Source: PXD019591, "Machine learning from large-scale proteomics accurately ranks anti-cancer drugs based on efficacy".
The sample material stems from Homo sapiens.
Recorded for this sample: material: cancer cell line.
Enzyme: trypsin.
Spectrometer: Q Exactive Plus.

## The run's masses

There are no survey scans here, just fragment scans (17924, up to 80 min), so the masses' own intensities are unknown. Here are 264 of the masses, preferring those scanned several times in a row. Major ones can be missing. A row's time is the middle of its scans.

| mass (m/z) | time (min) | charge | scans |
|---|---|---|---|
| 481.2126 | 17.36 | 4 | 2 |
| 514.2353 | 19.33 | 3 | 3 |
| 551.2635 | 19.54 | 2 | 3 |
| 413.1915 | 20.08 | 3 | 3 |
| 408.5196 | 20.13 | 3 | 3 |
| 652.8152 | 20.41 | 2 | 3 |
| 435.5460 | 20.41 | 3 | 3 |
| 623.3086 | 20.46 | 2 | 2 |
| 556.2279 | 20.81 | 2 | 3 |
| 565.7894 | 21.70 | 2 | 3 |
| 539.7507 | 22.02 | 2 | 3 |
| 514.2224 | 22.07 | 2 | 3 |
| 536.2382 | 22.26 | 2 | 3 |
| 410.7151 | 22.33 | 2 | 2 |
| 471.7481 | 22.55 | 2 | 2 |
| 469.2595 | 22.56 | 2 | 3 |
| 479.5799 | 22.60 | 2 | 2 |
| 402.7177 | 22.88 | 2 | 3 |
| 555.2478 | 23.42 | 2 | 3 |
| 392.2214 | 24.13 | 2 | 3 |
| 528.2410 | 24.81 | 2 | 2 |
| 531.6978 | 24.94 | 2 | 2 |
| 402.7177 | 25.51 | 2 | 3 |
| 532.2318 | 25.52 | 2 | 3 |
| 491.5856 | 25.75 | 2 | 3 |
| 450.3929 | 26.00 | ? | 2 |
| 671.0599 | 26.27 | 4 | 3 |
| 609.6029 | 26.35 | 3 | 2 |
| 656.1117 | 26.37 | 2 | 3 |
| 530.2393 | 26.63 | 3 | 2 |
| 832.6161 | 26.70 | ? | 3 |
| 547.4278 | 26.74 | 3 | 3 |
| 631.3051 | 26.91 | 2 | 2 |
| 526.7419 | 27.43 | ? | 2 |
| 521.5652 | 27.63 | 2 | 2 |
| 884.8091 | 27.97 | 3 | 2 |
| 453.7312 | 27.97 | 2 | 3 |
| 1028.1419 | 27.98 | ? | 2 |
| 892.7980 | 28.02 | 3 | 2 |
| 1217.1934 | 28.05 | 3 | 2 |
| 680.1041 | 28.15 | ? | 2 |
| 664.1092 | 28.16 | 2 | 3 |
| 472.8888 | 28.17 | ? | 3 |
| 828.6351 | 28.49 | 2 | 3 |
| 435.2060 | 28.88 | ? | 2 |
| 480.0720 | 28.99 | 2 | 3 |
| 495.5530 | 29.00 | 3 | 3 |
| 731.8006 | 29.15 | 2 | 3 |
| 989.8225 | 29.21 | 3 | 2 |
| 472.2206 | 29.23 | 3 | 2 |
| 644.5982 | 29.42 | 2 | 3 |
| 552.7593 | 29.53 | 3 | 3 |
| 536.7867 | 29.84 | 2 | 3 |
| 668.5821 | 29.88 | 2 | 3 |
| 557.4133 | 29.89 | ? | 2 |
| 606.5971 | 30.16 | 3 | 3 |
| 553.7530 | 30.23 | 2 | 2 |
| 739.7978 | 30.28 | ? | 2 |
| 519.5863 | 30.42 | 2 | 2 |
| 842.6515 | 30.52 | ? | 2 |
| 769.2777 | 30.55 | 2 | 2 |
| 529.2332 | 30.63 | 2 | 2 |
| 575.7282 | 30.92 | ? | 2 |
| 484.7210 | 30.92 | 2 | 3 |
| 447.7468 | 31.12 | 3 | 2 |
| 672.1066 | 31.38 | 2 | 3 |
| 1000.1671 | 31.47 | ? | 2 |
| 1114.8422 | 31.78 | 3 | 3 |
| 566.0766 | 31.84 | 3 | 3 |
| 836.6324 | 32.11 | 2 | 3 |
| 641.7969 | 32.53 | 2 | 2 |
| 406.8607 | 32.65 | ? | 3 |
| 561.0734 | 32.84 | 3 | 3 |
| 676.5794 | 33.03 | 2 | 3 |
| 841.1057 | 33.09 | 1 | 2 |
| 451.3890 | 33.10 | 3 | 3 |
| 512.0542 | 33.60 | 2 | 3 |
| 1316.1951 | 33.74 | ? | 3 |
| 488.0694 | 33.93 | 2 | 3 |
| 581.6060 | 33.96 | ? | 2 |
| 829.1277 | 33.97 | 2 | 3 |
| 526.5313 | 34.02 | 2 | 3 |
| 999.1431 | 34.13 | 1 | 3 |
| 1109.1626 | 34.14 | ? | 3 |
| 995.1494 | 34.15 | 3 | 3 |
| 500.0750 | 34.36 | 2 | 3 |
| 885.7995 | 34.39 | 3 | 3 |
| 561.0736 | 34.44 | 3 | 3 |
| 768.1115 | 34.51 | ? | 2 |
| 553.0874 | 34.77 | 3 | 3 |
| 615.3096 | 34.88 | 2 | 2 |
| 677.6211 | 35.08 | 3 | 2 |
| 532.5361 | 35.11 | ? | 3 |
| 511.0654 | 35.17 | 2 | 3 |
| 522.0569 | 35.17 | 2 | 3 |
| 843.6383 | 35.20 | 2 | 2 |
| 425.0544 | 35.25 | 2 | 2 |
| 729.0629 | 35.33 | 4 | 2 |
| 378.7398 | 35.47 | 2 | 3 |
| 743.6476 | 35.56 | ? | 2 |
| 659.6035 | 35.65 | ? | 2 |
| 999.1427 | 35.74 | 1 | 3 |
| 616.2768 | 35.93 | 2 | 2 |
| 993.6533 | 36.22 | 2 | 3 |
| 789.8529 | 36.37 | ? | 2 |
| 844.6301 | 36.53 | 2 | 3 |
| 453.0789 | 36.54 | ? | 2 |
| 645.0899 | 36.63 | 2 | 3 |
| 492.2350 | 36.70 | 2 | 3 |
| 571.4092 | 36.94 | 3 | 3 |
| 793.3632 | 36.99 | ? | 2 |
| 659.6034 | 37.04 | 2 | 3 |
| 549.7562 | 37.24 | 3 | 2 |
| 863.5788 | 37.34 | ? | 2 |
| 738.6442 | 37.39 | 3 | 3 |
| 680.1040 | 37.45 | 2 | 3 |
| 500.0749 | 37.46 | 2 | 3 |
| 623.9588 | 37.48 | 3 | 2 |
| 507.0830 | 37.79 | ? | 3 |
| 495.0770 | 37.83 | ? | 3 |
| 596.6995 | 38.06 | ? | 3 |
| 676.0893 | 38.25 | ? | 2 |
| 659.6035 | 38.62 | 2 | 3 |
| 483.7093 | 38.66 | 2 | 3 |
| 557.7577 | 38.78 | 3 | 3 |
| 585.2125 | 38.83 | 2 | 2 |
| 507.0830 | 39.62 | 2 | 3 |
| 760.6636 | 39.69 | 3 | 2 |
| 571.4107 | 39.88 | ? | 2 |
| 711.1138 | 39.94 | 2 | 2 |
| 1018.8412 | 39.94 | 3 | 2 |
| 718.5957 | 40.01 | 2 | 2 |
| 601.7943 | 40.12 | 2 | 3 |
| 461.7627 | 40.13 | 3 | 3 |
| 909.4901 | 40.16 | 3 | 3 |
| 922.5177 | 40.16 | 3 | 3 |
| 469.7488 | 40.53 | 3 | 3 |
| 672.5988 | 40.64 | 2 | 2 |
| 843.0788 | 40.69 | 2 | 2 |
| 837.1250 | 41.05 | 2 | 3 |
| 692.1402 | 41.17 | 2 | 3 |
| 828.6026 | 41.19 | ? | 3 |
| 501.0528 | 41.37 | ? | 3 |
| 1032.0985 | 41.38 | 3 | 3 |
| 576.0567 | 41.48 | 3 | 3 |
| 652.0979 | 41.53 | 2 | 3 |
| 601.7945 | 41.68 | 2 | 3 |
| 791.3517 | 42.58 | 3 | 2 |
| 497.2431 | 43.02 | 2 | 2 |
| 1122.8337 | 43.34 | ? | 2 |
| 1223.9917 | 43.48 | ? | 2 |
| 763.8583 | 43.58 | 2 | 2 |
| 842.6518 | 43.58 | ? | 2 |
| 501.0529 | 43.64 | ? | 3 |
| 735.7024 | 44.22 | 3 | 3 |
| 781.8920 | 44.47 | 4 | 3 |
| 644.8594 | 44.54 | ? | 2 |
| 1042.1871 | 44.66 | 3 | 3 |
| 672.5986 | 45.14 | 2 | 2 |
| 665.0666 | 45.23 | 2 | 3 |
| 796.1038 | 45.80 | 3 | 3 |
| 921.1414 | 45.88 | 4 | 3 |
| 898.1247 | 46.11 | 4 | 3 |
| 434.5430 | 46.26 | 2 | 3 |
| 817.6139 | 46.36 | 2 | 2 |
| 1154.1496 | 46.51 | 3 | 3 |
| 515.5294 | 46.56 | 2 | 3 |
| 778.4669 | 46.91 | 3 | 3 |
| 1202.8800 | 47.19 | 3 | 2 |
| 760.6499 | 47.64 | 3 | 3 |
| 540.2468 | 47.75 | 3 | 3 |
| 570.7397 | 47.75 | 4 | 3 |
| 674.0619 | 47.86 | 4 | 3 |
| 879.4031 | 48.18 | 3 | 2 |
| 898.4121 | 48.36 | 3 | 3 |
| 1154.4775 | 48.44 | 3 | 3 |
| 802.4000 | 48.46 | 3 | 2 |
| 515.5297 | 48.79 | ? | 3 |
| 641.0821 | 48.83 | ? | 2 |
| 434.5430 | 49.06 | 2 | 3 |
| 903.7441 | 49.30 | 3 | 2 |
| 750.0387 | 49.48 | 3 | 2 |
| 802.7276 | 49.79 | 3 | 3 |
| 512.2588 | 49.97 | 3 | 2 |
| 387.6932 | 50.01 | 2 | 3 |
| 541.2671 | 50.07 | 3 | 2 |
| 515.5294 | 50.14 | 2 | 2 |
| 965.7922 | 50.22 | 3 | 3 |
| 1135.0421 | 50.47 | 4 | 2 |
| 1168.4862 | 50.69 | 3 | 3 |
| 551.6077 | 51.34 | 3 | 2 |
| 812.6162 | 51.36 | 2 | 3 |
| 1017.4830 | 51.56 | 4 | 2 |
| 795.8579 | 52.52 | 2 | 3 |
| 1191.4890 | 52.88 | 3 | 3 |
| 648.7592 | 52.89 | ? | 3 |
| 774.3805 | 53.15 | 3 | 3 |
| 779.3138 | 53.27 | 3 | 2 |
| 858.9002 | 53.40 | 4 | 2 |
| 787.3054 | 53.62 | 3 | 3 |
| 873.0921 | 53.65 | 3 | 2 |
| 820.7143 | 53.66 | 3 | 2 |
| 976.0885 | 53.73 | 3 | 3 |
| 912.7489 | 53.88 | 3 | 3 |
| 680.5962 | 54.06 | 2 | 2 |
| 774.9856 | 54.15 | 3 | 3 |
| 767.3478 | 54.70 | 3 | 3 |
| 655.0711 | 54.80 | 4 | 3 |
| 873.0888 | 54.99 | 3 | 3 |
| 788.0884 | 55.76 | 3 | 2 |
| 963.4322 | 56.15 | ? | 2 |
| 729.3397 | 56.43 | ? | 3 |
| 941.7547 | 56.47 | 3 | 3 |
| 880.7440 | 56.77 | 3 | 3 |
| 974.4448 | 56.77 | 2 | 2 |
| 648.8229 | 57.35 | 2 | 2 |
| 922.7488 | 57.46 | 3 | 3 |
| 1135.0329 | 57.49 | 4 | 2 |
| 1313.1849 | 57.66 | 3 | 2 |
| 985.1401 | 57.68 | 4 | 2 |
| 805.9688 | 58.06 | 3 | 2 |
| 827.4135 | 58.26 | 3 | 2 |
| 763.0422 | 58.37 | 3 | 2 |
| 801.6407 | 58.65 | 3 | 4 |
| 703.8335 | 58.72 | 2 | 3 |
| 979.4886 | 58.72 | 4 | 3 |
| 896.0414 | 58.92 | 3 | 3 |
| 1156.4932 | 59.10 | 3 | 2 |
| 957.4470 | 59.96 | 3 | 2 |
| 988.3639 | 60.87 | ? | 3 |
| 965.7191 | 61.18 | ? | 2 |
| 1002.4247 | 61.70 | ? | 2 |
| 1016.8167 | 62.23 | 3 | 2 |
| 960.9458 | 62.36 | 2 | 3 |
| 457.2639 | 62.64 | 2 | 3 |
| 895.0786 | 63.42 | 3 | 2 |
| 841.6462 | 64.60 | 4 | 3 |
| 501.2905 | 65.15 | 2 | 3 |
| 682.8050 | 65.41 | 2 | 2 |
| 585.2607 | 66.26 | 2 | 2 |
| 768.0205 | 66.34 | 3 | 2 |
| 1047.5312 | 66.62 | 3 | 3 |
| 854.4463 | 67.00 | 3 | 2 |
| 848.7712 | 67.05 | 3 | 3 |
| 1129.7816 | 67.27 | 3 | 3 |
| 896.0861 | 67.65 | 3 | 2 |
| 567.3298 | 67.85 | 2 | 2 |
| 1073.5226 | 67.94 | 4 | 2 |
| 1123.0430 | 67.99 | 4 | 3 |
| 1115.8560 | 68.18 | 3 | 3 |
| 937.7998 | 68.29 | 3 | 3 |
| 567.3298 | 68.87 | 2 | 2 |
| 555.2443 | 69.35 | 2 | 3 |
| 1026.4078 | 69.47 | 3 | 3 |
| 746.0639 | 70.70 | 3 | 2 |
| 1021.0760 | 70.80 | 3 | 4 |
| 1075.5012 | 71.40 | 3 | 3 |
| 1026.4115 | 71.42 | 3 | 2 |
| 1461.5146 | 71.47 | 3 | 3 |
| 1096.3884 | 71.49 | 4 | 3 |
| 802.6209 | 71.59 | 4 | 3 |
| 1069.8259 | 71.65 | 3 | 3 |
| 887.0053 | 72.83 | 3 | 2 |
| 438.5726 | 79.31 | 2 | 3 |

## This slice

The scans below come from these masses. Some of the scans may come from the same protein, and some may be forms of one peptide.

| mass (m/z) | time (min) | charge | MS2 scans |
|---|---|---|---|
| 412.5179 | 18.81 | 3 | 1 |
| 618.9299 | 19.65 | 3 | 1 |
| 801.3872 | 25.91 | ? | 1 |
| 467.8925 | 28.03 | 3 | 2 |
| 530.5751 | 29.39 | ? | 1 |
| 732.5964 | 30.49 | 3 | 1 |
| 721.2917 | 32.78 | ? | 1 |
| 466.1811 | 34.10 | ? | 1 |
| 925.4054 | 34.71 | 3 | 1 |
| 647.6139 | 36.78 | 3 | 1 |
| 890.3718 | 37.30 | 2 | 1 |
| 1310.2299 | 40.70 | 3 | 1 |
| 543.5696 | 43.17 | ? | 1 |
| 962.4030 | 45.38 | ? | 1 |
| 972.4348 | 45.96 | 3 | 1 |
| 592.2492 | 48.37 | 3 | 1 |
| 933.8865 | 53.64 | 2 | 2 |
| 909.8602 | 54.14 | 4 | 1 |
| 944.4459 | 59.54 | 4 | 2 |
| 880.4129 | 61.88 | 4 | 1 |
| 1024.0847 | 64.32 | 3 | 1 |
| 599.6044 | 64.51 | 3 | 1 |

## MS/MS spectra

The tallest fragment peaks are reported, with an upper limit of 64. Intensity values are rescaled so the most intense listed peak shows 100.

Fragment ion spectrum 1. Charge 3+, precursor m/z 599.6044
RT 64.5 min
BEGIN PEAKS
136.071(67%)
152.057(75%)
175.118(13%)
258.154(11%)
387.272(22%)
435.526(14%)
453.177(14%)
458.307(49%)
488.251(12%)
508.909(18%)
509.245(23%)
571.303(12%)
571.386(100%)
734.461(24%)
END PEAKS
Ranking:
1. RTS[Phospho]S[Phospho]EDNLYLAVLR: 0.70
2. RT[Phospho]S[Phospho]SEDNLYLAVLR: 0.05
3. RT[Phospho]SS[Phospho]EDNLYLAVLR: 0.05
4. another sequence or form: 0.20
These differ only in where the modification sits.
From: Isoform 4 of Plectin (PLEC, Q15149-4)
Fragment ions (first sequence): 175.118: y(1); 258.154: b(2); 387.272: y(3); 458.307: y(4); 571.386: y(5); 734.461: y(6)

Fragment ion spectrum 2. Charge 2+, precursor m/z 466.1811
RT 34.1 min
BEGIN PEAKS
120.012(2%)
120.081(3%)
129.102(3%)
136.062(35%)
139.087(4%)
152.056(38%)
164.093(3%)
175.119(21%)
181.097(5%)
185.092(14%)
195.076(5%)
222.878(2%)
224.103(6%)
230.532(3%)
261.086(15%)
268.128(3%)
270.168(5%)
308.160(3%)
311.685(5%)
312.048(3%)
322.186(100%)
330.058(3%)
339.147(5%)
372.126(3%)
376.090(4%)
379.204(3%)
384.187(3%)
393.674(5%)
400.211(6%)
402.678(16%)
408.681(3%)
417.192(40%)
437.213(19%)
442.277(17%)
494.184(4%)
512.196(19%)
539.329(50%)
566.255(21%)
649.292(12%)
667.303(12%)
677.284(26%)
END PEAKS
Ranking:
1. S[Phospho]PTEDFR: 0.95
From: RNA-binding protein 12B (RBM12B, Q8IXT5)
Fragment ions: 120.081: imm F; 175.119: y(1); 268.128: b(3)-98; 322.186: y(2); 417.192: parent-98^2; 437.213: y(3); 512.196: b(5)-98; 566.255: y(4); 649.292: y(5)-18; 667.303: y(5)

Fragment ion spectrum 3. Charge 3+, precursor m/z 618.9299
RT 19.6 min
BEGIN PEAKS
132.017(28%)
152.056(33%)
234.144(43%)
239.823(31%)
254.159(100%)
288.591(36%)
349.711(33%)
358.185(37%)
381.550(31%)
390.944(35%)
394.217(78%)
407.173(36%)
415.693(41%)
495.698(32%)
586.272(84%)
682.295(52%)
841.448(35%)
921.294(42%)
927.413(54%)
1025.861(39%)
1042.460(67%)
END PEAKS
Ranking: unknown

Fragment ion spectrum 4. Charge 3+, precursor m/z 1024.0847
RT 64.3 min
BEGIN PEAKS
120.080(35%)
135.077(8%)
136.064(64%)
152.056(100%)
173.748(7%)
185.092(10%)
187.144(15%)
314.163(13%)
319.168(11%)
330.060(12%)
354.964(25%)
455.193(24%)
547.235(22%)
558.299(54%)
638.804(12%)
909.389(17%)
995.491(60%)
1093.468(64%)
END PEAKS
Ranking:
1. TISIDENMEPS[Phospho]PTGDFYPSPSS[Phospho]PAAGSR: 0.30
2. TIS[Phospho]IDENMEPSPTGDFYPSPSS[Phospho]PAAGSR: 0.10
3. T[Phospho]ISIDENMEPSPTGDFYPSPSS[Phospho]PAAGSR: 0.05
4. another sequence or form: 0.55
These differ only in where the modification sits.
From: Nuclear factor 1 B-type (NFIB, O00712), if the peptide is right
Fragment ions (first sequence): 120.080: imm F; 185.092: internal PS; 187.144: a(2); 314.163: y(7)-98^2; 319.168: y(3); 455.193: y(9)^2; 547.235: y(11)^2; 558.299: y(6); 909.389: y(9); 995.491: y(11)-98; 1093.468: y(11)

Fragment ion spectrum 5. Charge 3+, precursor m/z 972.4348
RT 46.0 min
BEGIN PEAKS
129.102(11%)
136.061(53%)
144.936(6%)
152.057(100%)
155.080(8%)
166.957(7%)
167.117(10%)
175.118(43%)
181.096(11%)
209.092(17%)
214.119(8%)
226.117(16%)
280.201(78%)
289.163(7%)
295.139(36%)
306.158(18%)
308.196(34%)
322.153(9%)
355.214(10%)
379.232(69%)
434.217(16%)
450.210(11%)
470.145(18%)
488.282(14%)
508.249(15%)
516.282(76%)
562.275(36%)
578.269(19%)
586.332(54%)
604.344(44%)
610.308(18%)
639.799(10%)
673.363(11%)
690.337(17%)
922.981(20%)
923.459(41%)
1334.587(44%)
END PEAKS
Ranking:
1. QPPPLAPQS[Phospho]PQGGVM[Oxidation]GGSNSNQQQQMR: 0.90
From: Transcriptional coactivator YAP1 (YAP1, P46937)
Fragment ions: 175.118: y(1); 209.092: b(2)-17; 214.119: internal GGV; 226.117: b(2); 306.158: y(2); 308.196: internal PPL; 379.232: internal PPLA; 434.217: y(3); 516.282: b(5)-17; 562.275: y(4); 586.332: b(6)-18; 604.344: b(6); 690.337: y(5); 1334.587: y(12)

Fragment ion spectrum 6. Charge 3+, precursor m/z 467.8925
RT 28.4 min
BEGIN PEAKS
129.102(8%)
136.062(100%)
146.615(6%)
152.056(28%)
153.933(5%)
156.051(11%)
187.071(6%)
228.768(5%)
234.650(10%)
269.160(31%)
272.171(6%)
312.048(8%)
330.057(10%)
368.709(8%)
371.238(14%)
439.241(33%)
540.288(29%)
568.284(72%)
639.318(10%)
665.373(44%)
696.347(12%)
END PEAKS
Ranking:
1. RGPAGEAGAS[Phospho]PPVR: 0.99
From: Beta-2-syntrophin (SNTB2, Q13425)
Fragment ions: 187.071: internal GE; 234.650: y(4)^2; 269.160: y(5)-98^2; 368.709: y(8)-98^2; 371.238: y(3); 439.241: b(5); 540.288: a(6); 568.284: b(6); 639.318: b(7); 665.373: y(7)-98; 696.347: b(8)

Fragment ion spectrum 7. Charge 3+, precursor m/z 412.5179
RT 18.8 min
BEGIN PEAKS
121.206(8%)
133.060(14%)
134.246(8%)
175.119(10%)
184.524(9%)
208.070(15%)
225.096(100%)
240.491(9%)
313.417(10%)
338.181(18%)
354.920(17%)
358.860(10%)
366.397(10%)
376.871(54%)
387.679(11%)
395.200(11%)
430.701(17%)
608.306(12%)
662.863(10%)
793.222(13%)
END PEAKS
Ranking:
1. SHLGNVHDQDN: 0.99
From: PEST proteolytic signal-containing nuclear protein (PCNP, Q8WW12)
Fragment ions: 133.060: y(1); 225.096: b(2); 338.181: b(3); 395.200: b(4); 430.701: b(8)^2; 608.306: b(6)

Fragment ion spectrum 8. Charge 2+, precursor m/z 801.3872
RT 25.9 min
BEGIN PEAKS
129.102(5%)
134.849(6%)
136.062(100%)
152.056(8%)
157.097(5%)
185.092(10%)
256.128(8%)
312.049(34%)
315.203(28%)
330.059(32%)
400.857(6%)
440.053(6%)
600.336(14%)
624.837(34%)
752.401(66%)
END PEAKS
Ranking:
1. SPAPGAPTRS[Phospho]PSTPAK: 0.70
2. SPAPGAPTRSPST[Phospho]PAK: 0.05
3. SPAPGAPT[Phospho]RSPSTPAK: 0.05
4. another sequence or form: 0.20
These differ only in where the modification sits.
From: Myb-binding protein 1A (MYBBP1A, Q9BQG0)
Fragment ions (first sequence): 129.102: y(1)-18; 157.097: a(2); 185.092: b(2); 256.128: b(3); 315.203: y(3); 600.336: y(6); 624.837: y(13)-98^2; 752.401: parent-98^2

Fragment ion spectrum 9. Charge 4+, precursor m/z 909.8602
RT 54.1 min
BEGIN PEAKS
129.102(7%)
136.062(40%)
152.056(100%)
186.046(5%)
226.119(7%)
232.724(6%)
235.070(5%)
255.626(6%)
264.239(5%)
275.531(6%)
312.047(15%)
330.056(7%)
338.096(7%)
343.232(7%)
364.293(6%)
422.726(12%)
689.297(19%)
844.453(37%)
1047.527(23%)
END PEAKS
Ranking:
1. GAPSQDDESGGIEDS[Phospho]PDRGAC[Carbamidomethyl]ST[Phospho]PDMPQFEPVK: 0.20
2. GAPSQDDESGGIEDSPDRGAC[Carbamidomethyl]S[Phospho]T[Phospho]PDMPQFEPVK: 0.05
3. GAPSQDDESGGIEDS[Phospho]PDRGAC[Carbamidomethyl]S[Phospho]TPDMPQFEPVK: 0.05
4. GAPS[Phospho]QDDESGGIEDSPDRGAC[Carbamidomethyl]ST[Phospho]PDMPQFEPVK: 0.05
5. another sequence or form: 0.65
These differ only in where the modification sits.
From: Band 4.1-like protein 1 (EPB41L1, Q9H4G0), if the peptide is right
Fragment ions (first sequence): 129.102: y(1)-18; 226.119: b(3); 343.232: y(3); 422.726: y(7)^2; 844.453: y(7)

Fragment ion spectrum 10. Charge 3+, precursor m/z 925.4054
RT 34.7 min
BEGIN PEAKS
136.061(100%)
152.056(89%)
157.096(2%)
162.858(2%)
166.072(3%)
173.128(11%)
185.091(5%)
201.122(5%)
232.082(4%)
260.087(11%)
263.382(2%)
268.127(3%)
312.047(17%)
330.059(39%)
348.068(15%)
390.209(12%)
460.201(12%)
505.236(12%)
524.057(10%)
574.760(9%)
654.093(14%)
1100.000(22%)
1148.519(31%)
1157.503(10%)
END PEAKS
Ranking:
1. LSSGDPSTS[Phospho]PSLSQTTPSKDTDDQSR: 0.20
2. LSSGDPSTSPSLSQTT[Phospho]PSKDTDDQSR: 0.15
3. LSSGDPSTSPSLS[Phospho]QTTPSKDTDDQSR: 0.05
4. LSSGDPSTSPS[Phospho]LSQTTPSKDTDDQSR: 0.05
5. another sequence or form: 0.55
These differ only in where the modification sits.
From: Protein phosphatase EYA3 (EYA3, Q99504), if the peptide is right
Fragment ions (first sequence): 173.128: a(2); 201.122: b(2); 260.087: internal SGD; 390.209: y(3); 460.201: b(5); 505.236: y(4); 574.760: y(10)^2; 1148.519: y(10)

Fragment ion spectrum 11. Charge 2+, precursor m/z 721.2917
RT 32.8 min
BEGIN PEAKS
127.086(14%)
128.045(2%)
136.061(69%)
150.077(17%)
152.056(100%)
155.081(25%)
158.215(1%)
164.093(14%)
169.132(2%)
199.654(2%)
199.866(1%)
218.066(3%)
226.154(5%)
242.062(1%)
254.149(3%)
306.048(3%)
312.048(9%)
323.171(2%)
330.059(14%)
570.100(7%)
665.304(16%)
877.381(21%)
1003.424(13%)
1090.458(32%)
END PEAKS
Ranking:
1. GPVSGS[Phospho]PDSMNASR: 0.90
From: Inhibitor of nuclear factor kappa-B kinase subunit beta (IKBKB, O14920)
Fragment ions: 127.086: a(2); 155.081: b(2); 226.154: a(3); 254.149: b(3); 323.171: b(4)-18; 665.304: y(6); 877.381: y(8); 1003.424: y(10)-98; 1090.458: y(11)-98

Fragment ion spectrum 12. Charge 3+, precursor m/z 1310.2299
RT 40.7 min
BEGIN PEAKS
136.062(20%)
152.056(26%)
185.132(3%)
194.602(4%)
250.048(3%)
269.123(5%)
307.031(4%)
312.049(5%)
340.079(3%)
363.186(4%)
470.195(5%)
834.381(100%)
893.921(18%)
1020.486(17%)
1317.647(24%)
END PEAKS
Ranking:
1. AETASQSQRS[Phospho]PISDNSGC[Carbamidomethyl]DAPGNSNPSLSVPSSAESEK: 0.25
2. AETAS[Phospho]QSQRSPISDNSGC[Carbamidomethyl]DAPGNSNPSLSVPSSAESEK: 0.05
3. AETASQSQRSPISDNS[Phospho]GC[Carbamidomethyl]DAPGNSNPSLSVPSSAESEK: 0.05
4. AETASQSQRSPIS[Phospho]DNSGC[Carbamidomethyl]DAPGNSNPSLSVPSSAESEK: 0.05
5. another sequence or form: 0.60
These differ only in where the modification sits.
From: Protein SCAF11 (SCAF11, Q99590), if the peptide is right
Fragment ions (first sequence): 269.123: internal PGN; 363.186: y(3); 470.195: internal PGNSN; 834.381: y(8); 893.921: y(18)^2; 1020.486: y(10); 1317.647: y(13)

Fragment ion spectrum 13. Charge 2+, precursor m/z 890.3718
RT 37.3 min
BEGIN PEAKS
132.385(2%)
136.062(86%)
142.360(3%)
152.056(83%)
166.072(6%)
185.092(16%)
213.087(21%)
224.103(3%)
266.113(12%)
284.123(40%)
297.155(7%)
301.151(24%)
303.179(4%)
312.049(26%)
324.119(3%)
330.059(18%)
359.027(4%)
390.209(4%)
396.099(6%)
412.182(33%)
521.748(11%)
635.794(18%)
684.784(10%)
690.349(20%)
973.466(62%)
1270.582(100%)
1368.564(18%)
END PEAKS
Ranking:
1. DPAQPMS[Phospho]PGEATQSGAR: 0.99
From: Myb-binding protein 1A (MYBBP1A, Q9BQG0)
Fragment ions: 185.092: a(2); 213.087: b(2); 266.113: b(3)-18; 284.123: b(3); 297.155: internal PAQ; 301.151: internal ATQ; 303.179: y(3); 390.209: y(4); 396.099: internal PMS[Phospho]; 412.182: b(4); 521.748: y(11)-98^2; 635.794: y(13)-98^2; 684.784: y(13)^2; 690.349: y(7); 973.466: y(10); 1270.582: y(13)-98; 1368.564: y(13)

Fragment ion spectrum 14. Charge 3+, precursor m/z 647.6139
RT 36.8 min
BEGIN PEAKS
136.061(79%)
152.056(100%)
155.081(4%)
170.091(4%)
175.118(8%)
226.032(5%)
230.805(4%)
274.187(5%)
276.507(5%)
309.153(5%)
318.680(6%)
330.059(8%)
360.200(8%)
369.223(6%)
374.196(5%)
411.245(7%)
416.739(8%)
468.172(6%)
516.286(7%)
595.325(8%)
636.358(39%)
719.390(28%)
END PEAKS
Ranking:
1. QAS[Phospho]TDAGTAGALT[Phospho]PQHVR: 0.50
2. QAST[Phospho]DAGTAGALT[Phospho]PQHVR: 0.35
3. QASTDAGT[Phospho]AGALT[Phospho]PQHVR: 0.05
These differ only in where the modification sits.
From: Transcriptional coactivator YAP1 (YAP1, P46937)
Fragment ions (first sequence): 175.118: y(1); 274.187: y(2); 318.680: y(5)^2; 360.200: y(6)-98^2; 411.245: y(3); 416.739: y(7)-98^2; 516.286: y(10)-98^2; 595.325: y(12)-98^2; 636.358: y(5); 719.390: y(6)-98

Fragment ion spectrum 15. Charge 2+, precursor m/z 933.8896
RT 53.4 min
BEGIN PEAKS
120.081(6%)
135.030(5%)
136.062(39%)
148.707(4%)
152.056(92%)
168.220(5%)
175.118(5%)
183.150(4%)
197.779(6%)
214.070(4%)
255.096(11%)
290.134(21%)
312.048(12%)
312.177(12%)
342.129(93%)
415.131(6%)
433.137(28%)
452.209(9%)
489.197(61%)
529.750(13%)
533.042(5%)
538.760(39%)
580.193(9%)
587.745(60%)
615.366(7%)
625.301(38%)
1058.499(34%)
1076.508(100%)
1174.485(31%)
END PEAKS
Ranking:
1. [Acetyl]-TEC[Carbamidomethyl]FLPPTSS[Phospho]PSEHR: 0.75
2. [Acetyl]-TEC[Carbamidomethyl]FLPPTS[Phospho]SPSEHR: 0.10
3. [Acetyl]-TEC[Carbamidomethyl]FLPPT[Phospho]SSPSEHR: 0.05
These differ only in where the modification sits.
From: RalA-binding protein 1 (RALBP1, Q15311)
Fragment ions (first sequence): 120.081: imm F; 175.118: y(1); 255.096: b(2)-18; 312.177: y(2); 415.131: b(3)-18; 433.137: b(3); 538.760: y(10)-98^2; 587.745: y(10)^2; 625.301: y(5); 1076.508: y(10)-98; 1174.485: y(10)

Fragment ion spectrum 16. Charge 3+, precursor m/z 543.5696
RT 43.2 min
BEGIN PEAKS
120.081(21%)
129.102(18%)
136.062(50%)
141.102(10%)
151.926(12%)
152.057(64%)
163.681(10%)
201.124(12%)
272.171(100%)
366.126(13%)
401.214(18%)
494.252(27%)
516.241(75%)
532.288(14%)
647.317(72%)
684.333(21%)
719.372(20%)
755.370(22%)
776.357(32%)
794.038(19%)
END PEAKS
Ranking:
1. RLFDDEAS[Phospho]VDEPR: 0.99
From: InaD-like protein (PATJ, Q8NI35)
Fragment ions: 120.081: imm F; 272.171: y(2); 401.214: y(3); 516.241: y(4); 532.288: b(4); 647.317: b(5); 684.333: y(6)-98; 755.370: y(7)-98; 776.357: b(6)

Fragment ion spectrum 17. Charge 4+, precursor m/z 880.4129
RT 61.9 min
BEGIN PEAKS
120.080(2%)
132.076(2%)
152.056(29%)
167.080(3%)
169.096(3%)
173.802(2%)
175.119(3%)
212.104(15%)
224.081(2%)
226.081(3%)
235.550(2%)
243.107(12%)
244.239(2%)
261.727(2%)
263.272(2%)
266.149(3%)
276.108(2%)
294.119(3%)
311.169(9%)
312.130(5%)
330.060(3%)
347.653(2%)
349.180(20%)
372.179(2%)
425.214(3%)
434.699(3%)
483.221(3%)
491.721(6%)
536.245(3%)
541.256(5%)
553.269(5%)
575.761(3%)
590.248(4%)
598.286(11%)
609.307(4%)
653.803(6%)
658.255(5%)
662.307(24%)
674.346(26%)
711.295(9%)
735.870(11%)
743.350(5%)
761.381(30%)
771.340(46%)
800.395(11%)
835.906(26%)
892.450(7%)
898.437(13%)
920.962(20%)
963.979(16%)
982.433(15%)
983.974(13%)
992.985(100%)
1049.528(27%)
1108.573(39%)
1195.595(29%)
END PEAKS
Ranking:
1. SSHYGGS[Phospho]LPNVNQIGSGLAEFQSPLHSPLDSSR: 0.95
From: CREB-regulated transcription coactivator 2 (CRTC2, Q53ET0)
Fragment ions: 120.080: imm F; 175.119: y(1); 212.104: internal PN; 243.107: internal NQ; 294.119: b(3)-18; 311.169: internal PNV; 312.130: b(3); 349.180: y(3); 425.214: internal PNVN; 434.699: b(9)-98^2; 491.721: b(10)-98^2; 541.256: b(11)-98^2; 553.269: internal PNVNQ; 590.248: b(11)^2; 598.286: b(12)-98^2; 658.255: b(7)-98; 662.307: b(13)-98^2; 674.346: y(6); 711.295: b(13)^2; 735.870: y(13)^2; 761.381: y(7); 771.340: b(8)-98; 800.395: y(14)^2; 835.906: y(15)^2; 892.450: y(16)^2; 898.437: y(8); 920.962: y(17)^2; 982.433: b(10)-98; 983.974: y(19)-18^2; 992.985: y(19)^2; 1049.528: y(20)^2; 1108.573: y(10); 1195.595: y(11)

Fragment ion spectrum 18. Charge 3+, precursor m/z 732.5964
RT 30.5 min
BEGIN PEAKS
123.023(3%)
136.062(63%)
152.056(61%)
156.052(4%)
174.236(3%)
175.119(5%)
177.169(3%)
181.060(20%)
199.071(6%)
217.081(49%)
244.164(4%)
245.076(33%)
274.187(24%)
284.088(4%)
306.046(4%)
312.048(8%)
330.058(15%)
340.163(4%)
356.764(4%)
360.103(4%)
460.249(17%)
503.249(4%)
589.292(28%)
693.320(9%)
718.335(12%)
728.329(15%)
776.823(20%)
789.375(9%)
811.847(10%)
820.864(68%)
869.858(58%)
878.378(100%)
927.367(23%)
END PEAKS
Ranking:
1. DEDGES[Phospho]GGQRS[Phospho]EAEEGEVR: 0.99
From: Band 4.1-like protein 1 (EPB41L1, Q9H4G0)
Fragment ions: 175.119: y(1); 217.081: a(2); 245.076: b(2); 274.187: y(2); 360.103: b(3); 460.249: y(4); 589.292: y(5); 693.320: y(13)-98^2; 718.335: y(6); 776.823: y(14)-98^2; 789.375: y(7); 869.858: y(16)-98^2; 927.367: y(17)-98^2

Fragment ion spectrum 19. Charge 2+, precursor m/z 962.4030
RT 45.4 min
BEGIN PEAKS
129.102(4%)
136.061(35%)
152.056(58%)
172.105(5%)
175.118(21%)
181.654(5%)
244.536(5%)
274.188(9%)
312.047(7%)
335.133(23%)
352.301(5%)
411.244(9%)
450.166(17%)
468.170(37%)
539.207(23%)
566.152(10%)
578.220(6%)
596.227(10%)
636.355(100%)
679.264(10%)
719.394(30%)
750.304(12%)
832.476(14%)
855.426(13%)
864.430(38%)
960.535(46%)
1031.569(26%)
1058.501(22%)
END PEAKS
Ranking:
1. [Gln->pyro-Glu]-QAST[Phospho]DAGTAGALT[Phospho]PQHVR: 0.50
2. [Gln->pyro-Glu]-QAS[Phospho]TDAGTAGALT[Phospho]PQHVR: 0.45
These differ only in where the modification sits.
From: Transcriptional coactivator YAP1 (YAP1, P46937)
Fragment ions (first sequence): 175.118: y(1); 274.188: y(2); 411.244: y(3); 468.170: b(5)-98; 539.207: b(6)-98; 566.152: b(5); 596.227: b(7)-98; 636.355: y(5); 719.394: y(6)-98; 832.476: y(7)-98; 960.535: y(9)-98; 1031.569: y(10)-98; 1058.501: y(9)

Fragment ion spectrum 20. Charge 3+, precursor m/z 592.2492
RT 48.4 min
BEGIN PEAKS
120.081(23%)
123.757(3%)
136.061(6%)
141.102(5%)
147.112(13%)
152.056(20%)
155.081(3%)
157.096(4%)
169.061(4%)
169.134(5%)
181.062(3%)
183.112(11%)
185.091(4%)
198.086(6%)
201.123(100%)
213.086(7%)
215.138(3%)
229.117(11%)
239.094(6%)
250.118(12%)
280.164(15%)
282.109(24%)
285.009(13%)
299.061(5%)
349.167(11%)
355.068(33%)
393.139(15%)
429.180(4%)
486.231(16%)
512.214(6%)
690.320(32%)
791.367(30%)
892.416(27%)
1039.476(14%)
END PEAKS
Ranking:
1. DLQS[Phospho]PDFTTGFHSDK: 0.99
From: Inhibitor of Bruton tyrosine kinase (IBTK, Q9P2D0)
Fragment ions: 120.081: imm F; 147.112: y(1); 185.091: internal PD-28; 201.123: a(2); 213.086: internal PD; 229.117: b(2); 349.167: y(3); 486.231: y(4); 690.320: y(6); 791.367: y(7); 892.416: y(8); 1039.476: y(9)

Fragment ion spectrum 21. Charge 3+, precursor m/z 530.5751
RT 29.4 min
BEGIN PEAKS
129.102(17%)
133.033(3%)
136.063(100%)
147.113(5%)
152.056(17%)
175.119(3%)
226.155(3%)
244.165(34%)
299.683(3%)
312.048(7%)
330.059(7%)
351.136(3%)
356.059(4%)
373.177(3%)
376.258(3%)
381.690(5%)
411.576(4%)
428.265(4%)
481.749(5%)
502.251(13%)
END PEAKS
Ranking:
1. KKDEGSY[Phospho]SLEEPK: 0.35
2. KKDEGSYS[Phospho]LEEPK: 0.25
3. KKDEGS[Phospho]YSLEEPK: 0.20
4. another sequence or form: 0.20
These differ only in where the modification sits.
From: Syndecan-1 (SDC1, P18827), if the peptide is right
Fragment ions (first sequence): 129.102: b(2)^2; 147.113: y(1); 226.155: y(2)-18; 244.165: y(2); 502.251: y(4)

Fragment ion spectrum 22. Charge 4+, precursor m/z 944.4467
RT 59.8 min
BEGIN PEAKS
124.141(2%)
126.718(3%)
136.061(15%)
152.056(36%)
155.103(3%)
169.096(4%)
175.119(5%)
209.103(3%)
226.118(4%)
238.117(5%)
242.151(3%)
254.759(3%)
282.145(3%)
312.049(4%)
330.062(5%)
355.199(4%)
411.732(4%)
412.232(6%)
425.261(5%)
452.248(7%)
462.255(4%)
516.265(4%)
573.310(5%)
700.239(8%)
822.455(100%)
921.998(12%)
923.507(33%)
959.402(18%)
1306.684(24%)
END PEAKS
Ranking:
1. AHSS[Phospho]PASLQLGAVS[Phospho]PGTLT[Phospho]PTGVVSGPAATPTAQHLR: 0.40
2. AHS[Phospho]SPASLQLGAVS[Phospho]PGTLT[Phospho]PTGVVSGPAATPTAQHLR: 0.10
3. AHSS[Phospho]PASLQLGAVS[Phospho]PGTLTPT[Phospho]GVVSGPAATPTAQHLR: 0.10
4. AHSSPAS[Phospho]LQLGAVS[Phospho]PGTLT[Phospho]PTGVVSGPAATPTAQHLR: 0.05
5. another sequence or form: 0.35
These differ only in where the modification sits.
From: Transcriptional coactivator YAP1 (YAP1, P46937), if the peptide is right
Fragment ions (first sequence): 169.096: internal PA; 175.119: y(1); 209.103: b(2); 226.118: internal GPA; 242.151: internal LQ; 355.199: internal PTGV; 411.732: y(7)^2; 425.261: y(3); 462.255: y(8)^2; 516.265: b(11)-98^2; 573.310: y(11)-17^2; 700.239: b(7)-18; 822.455: y(7); 921.998: y(19)-98^2; 923.507: y(8); 959.402: b(9); 1306.684: y(13)

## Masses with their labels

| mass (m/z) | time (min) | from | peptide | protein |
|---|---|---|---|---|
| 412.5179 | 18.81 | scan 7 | SHLGNVHDQDN | PCNP |
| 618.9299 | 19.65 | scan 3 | no label | - |
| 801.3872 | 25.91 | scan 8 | SPAPGAPTRS[Phospho]PSTPAK (site uncertain) | MYBBP1A |
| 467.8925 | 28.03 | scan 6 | RGPAGEAGAS[Phospho]PPVR | SNTB2 |
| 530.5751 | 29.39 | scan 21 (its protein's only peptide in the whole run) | KKDEGSY[Phospho]SLEEPK (only a guess) | SDC1, if the peptide is right (rests on one peptide) |
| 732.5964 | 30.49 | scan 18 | DEDGES[Phospho]GGQRS[Phospho]EAEEGEVR | EPB41L1 |
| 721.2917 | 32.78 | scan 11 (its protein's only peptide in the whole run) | GPVSGS[Phospho]PDSMNASR | IKBKB (rests on one peptide) |
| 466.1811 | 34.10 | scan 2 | S[Phospho]PTEDFR | RBM12B |
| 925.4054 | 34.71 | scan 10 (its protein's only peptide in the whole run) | LSSGDPSTS[Phospho]PSLSQTTPSKDTDDQSR (only a guess) | EYA3, if the peptide is right (rests on one peptide) |
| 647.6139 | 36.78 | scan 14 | QAS[Phospho]TDAGTAGALT[Phospho]PQHVR (site uncertain) | YAP1 |
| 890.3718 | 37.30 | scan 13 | DPAQPMS[Phospho]PGEATQSGAR | MYBBP1A |
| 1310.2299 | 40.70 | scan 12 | AETASQSQRS[Phospho]PISDNSGC[Carbamidomethyl]DAPGNSNPSLSVPSSAESEK (only a guess) | SCAF11, if the peptide is right |
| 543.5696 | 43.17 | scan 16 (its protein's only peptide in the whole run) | RLFDDEAS[Phospho]VDEPR | PATJ (rests on one peptide) |
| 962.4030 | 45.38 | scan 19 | [Gln->pyro-Glu]-QAST[Phospho]DAGTAGALT[Phospho]PQHVR (site uncertain) | YAP1 |
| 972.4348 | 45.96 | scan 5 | QPPPLAPQS[Phospho]PQGGVM[Oxidation]GGSNSNQQQQMR | YAP1 |
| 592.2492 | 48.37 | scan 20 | DLQS[Phospho]PDFTTGFHSDK | IBTK |
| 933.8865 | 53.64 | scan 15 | [Acetyl]-TEC[Carbamidomethyl]FLPPTSS[Phospho]PSEHR (site uncertain) | RALBP1 |
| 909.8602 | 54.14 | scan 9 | GAPSQDDESGGIEDS[Phospho]PDRGAC[Carbamidomethyl]ST[Phospho]PDMPQFEPVK (only a guess) | EPB41L1, if the peptide is right |
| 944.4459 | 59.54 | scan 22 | AHSS[Phospho]PASLQLGAVS[Phospho]PGTLT[Phospho]PTGVVSGPAATPTAQHLR (only a guess) | YAP1, if the peptide is right |
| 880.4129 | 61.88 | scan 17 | SSHYGGS[Phospho]LPNVNQIGSGLAEFQSPLHSPLDSSR | CRTC2 |
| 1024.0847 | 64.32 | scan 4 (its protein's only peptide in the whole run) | TISIDENMEPS[Phospho]PTGDFYPSPSS[Phospho]PAAGSR (only a guess) | NFIB, if the peptide is right (rests on one peptide) |
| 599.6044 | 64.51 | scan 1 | RTS[Phospho]S[Phospho]EDNLYLAVLR (site uncertain) | PLEC |

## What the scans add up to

- Scans 5, 14 and 19: 2 peptides of Transcriptional coactivator YAP1 (YAP1, P46937). These scans cover residues 107-124 and 281-307 of its 504 residues. Scan 22 may belong here too.
- Scans 8 and 13: 2 peptides of Myb-binding protein 1A (MYBBP1A, Q9BQG0). These scans cover residues 5-21 and 1232-1247 of its 1328 residues.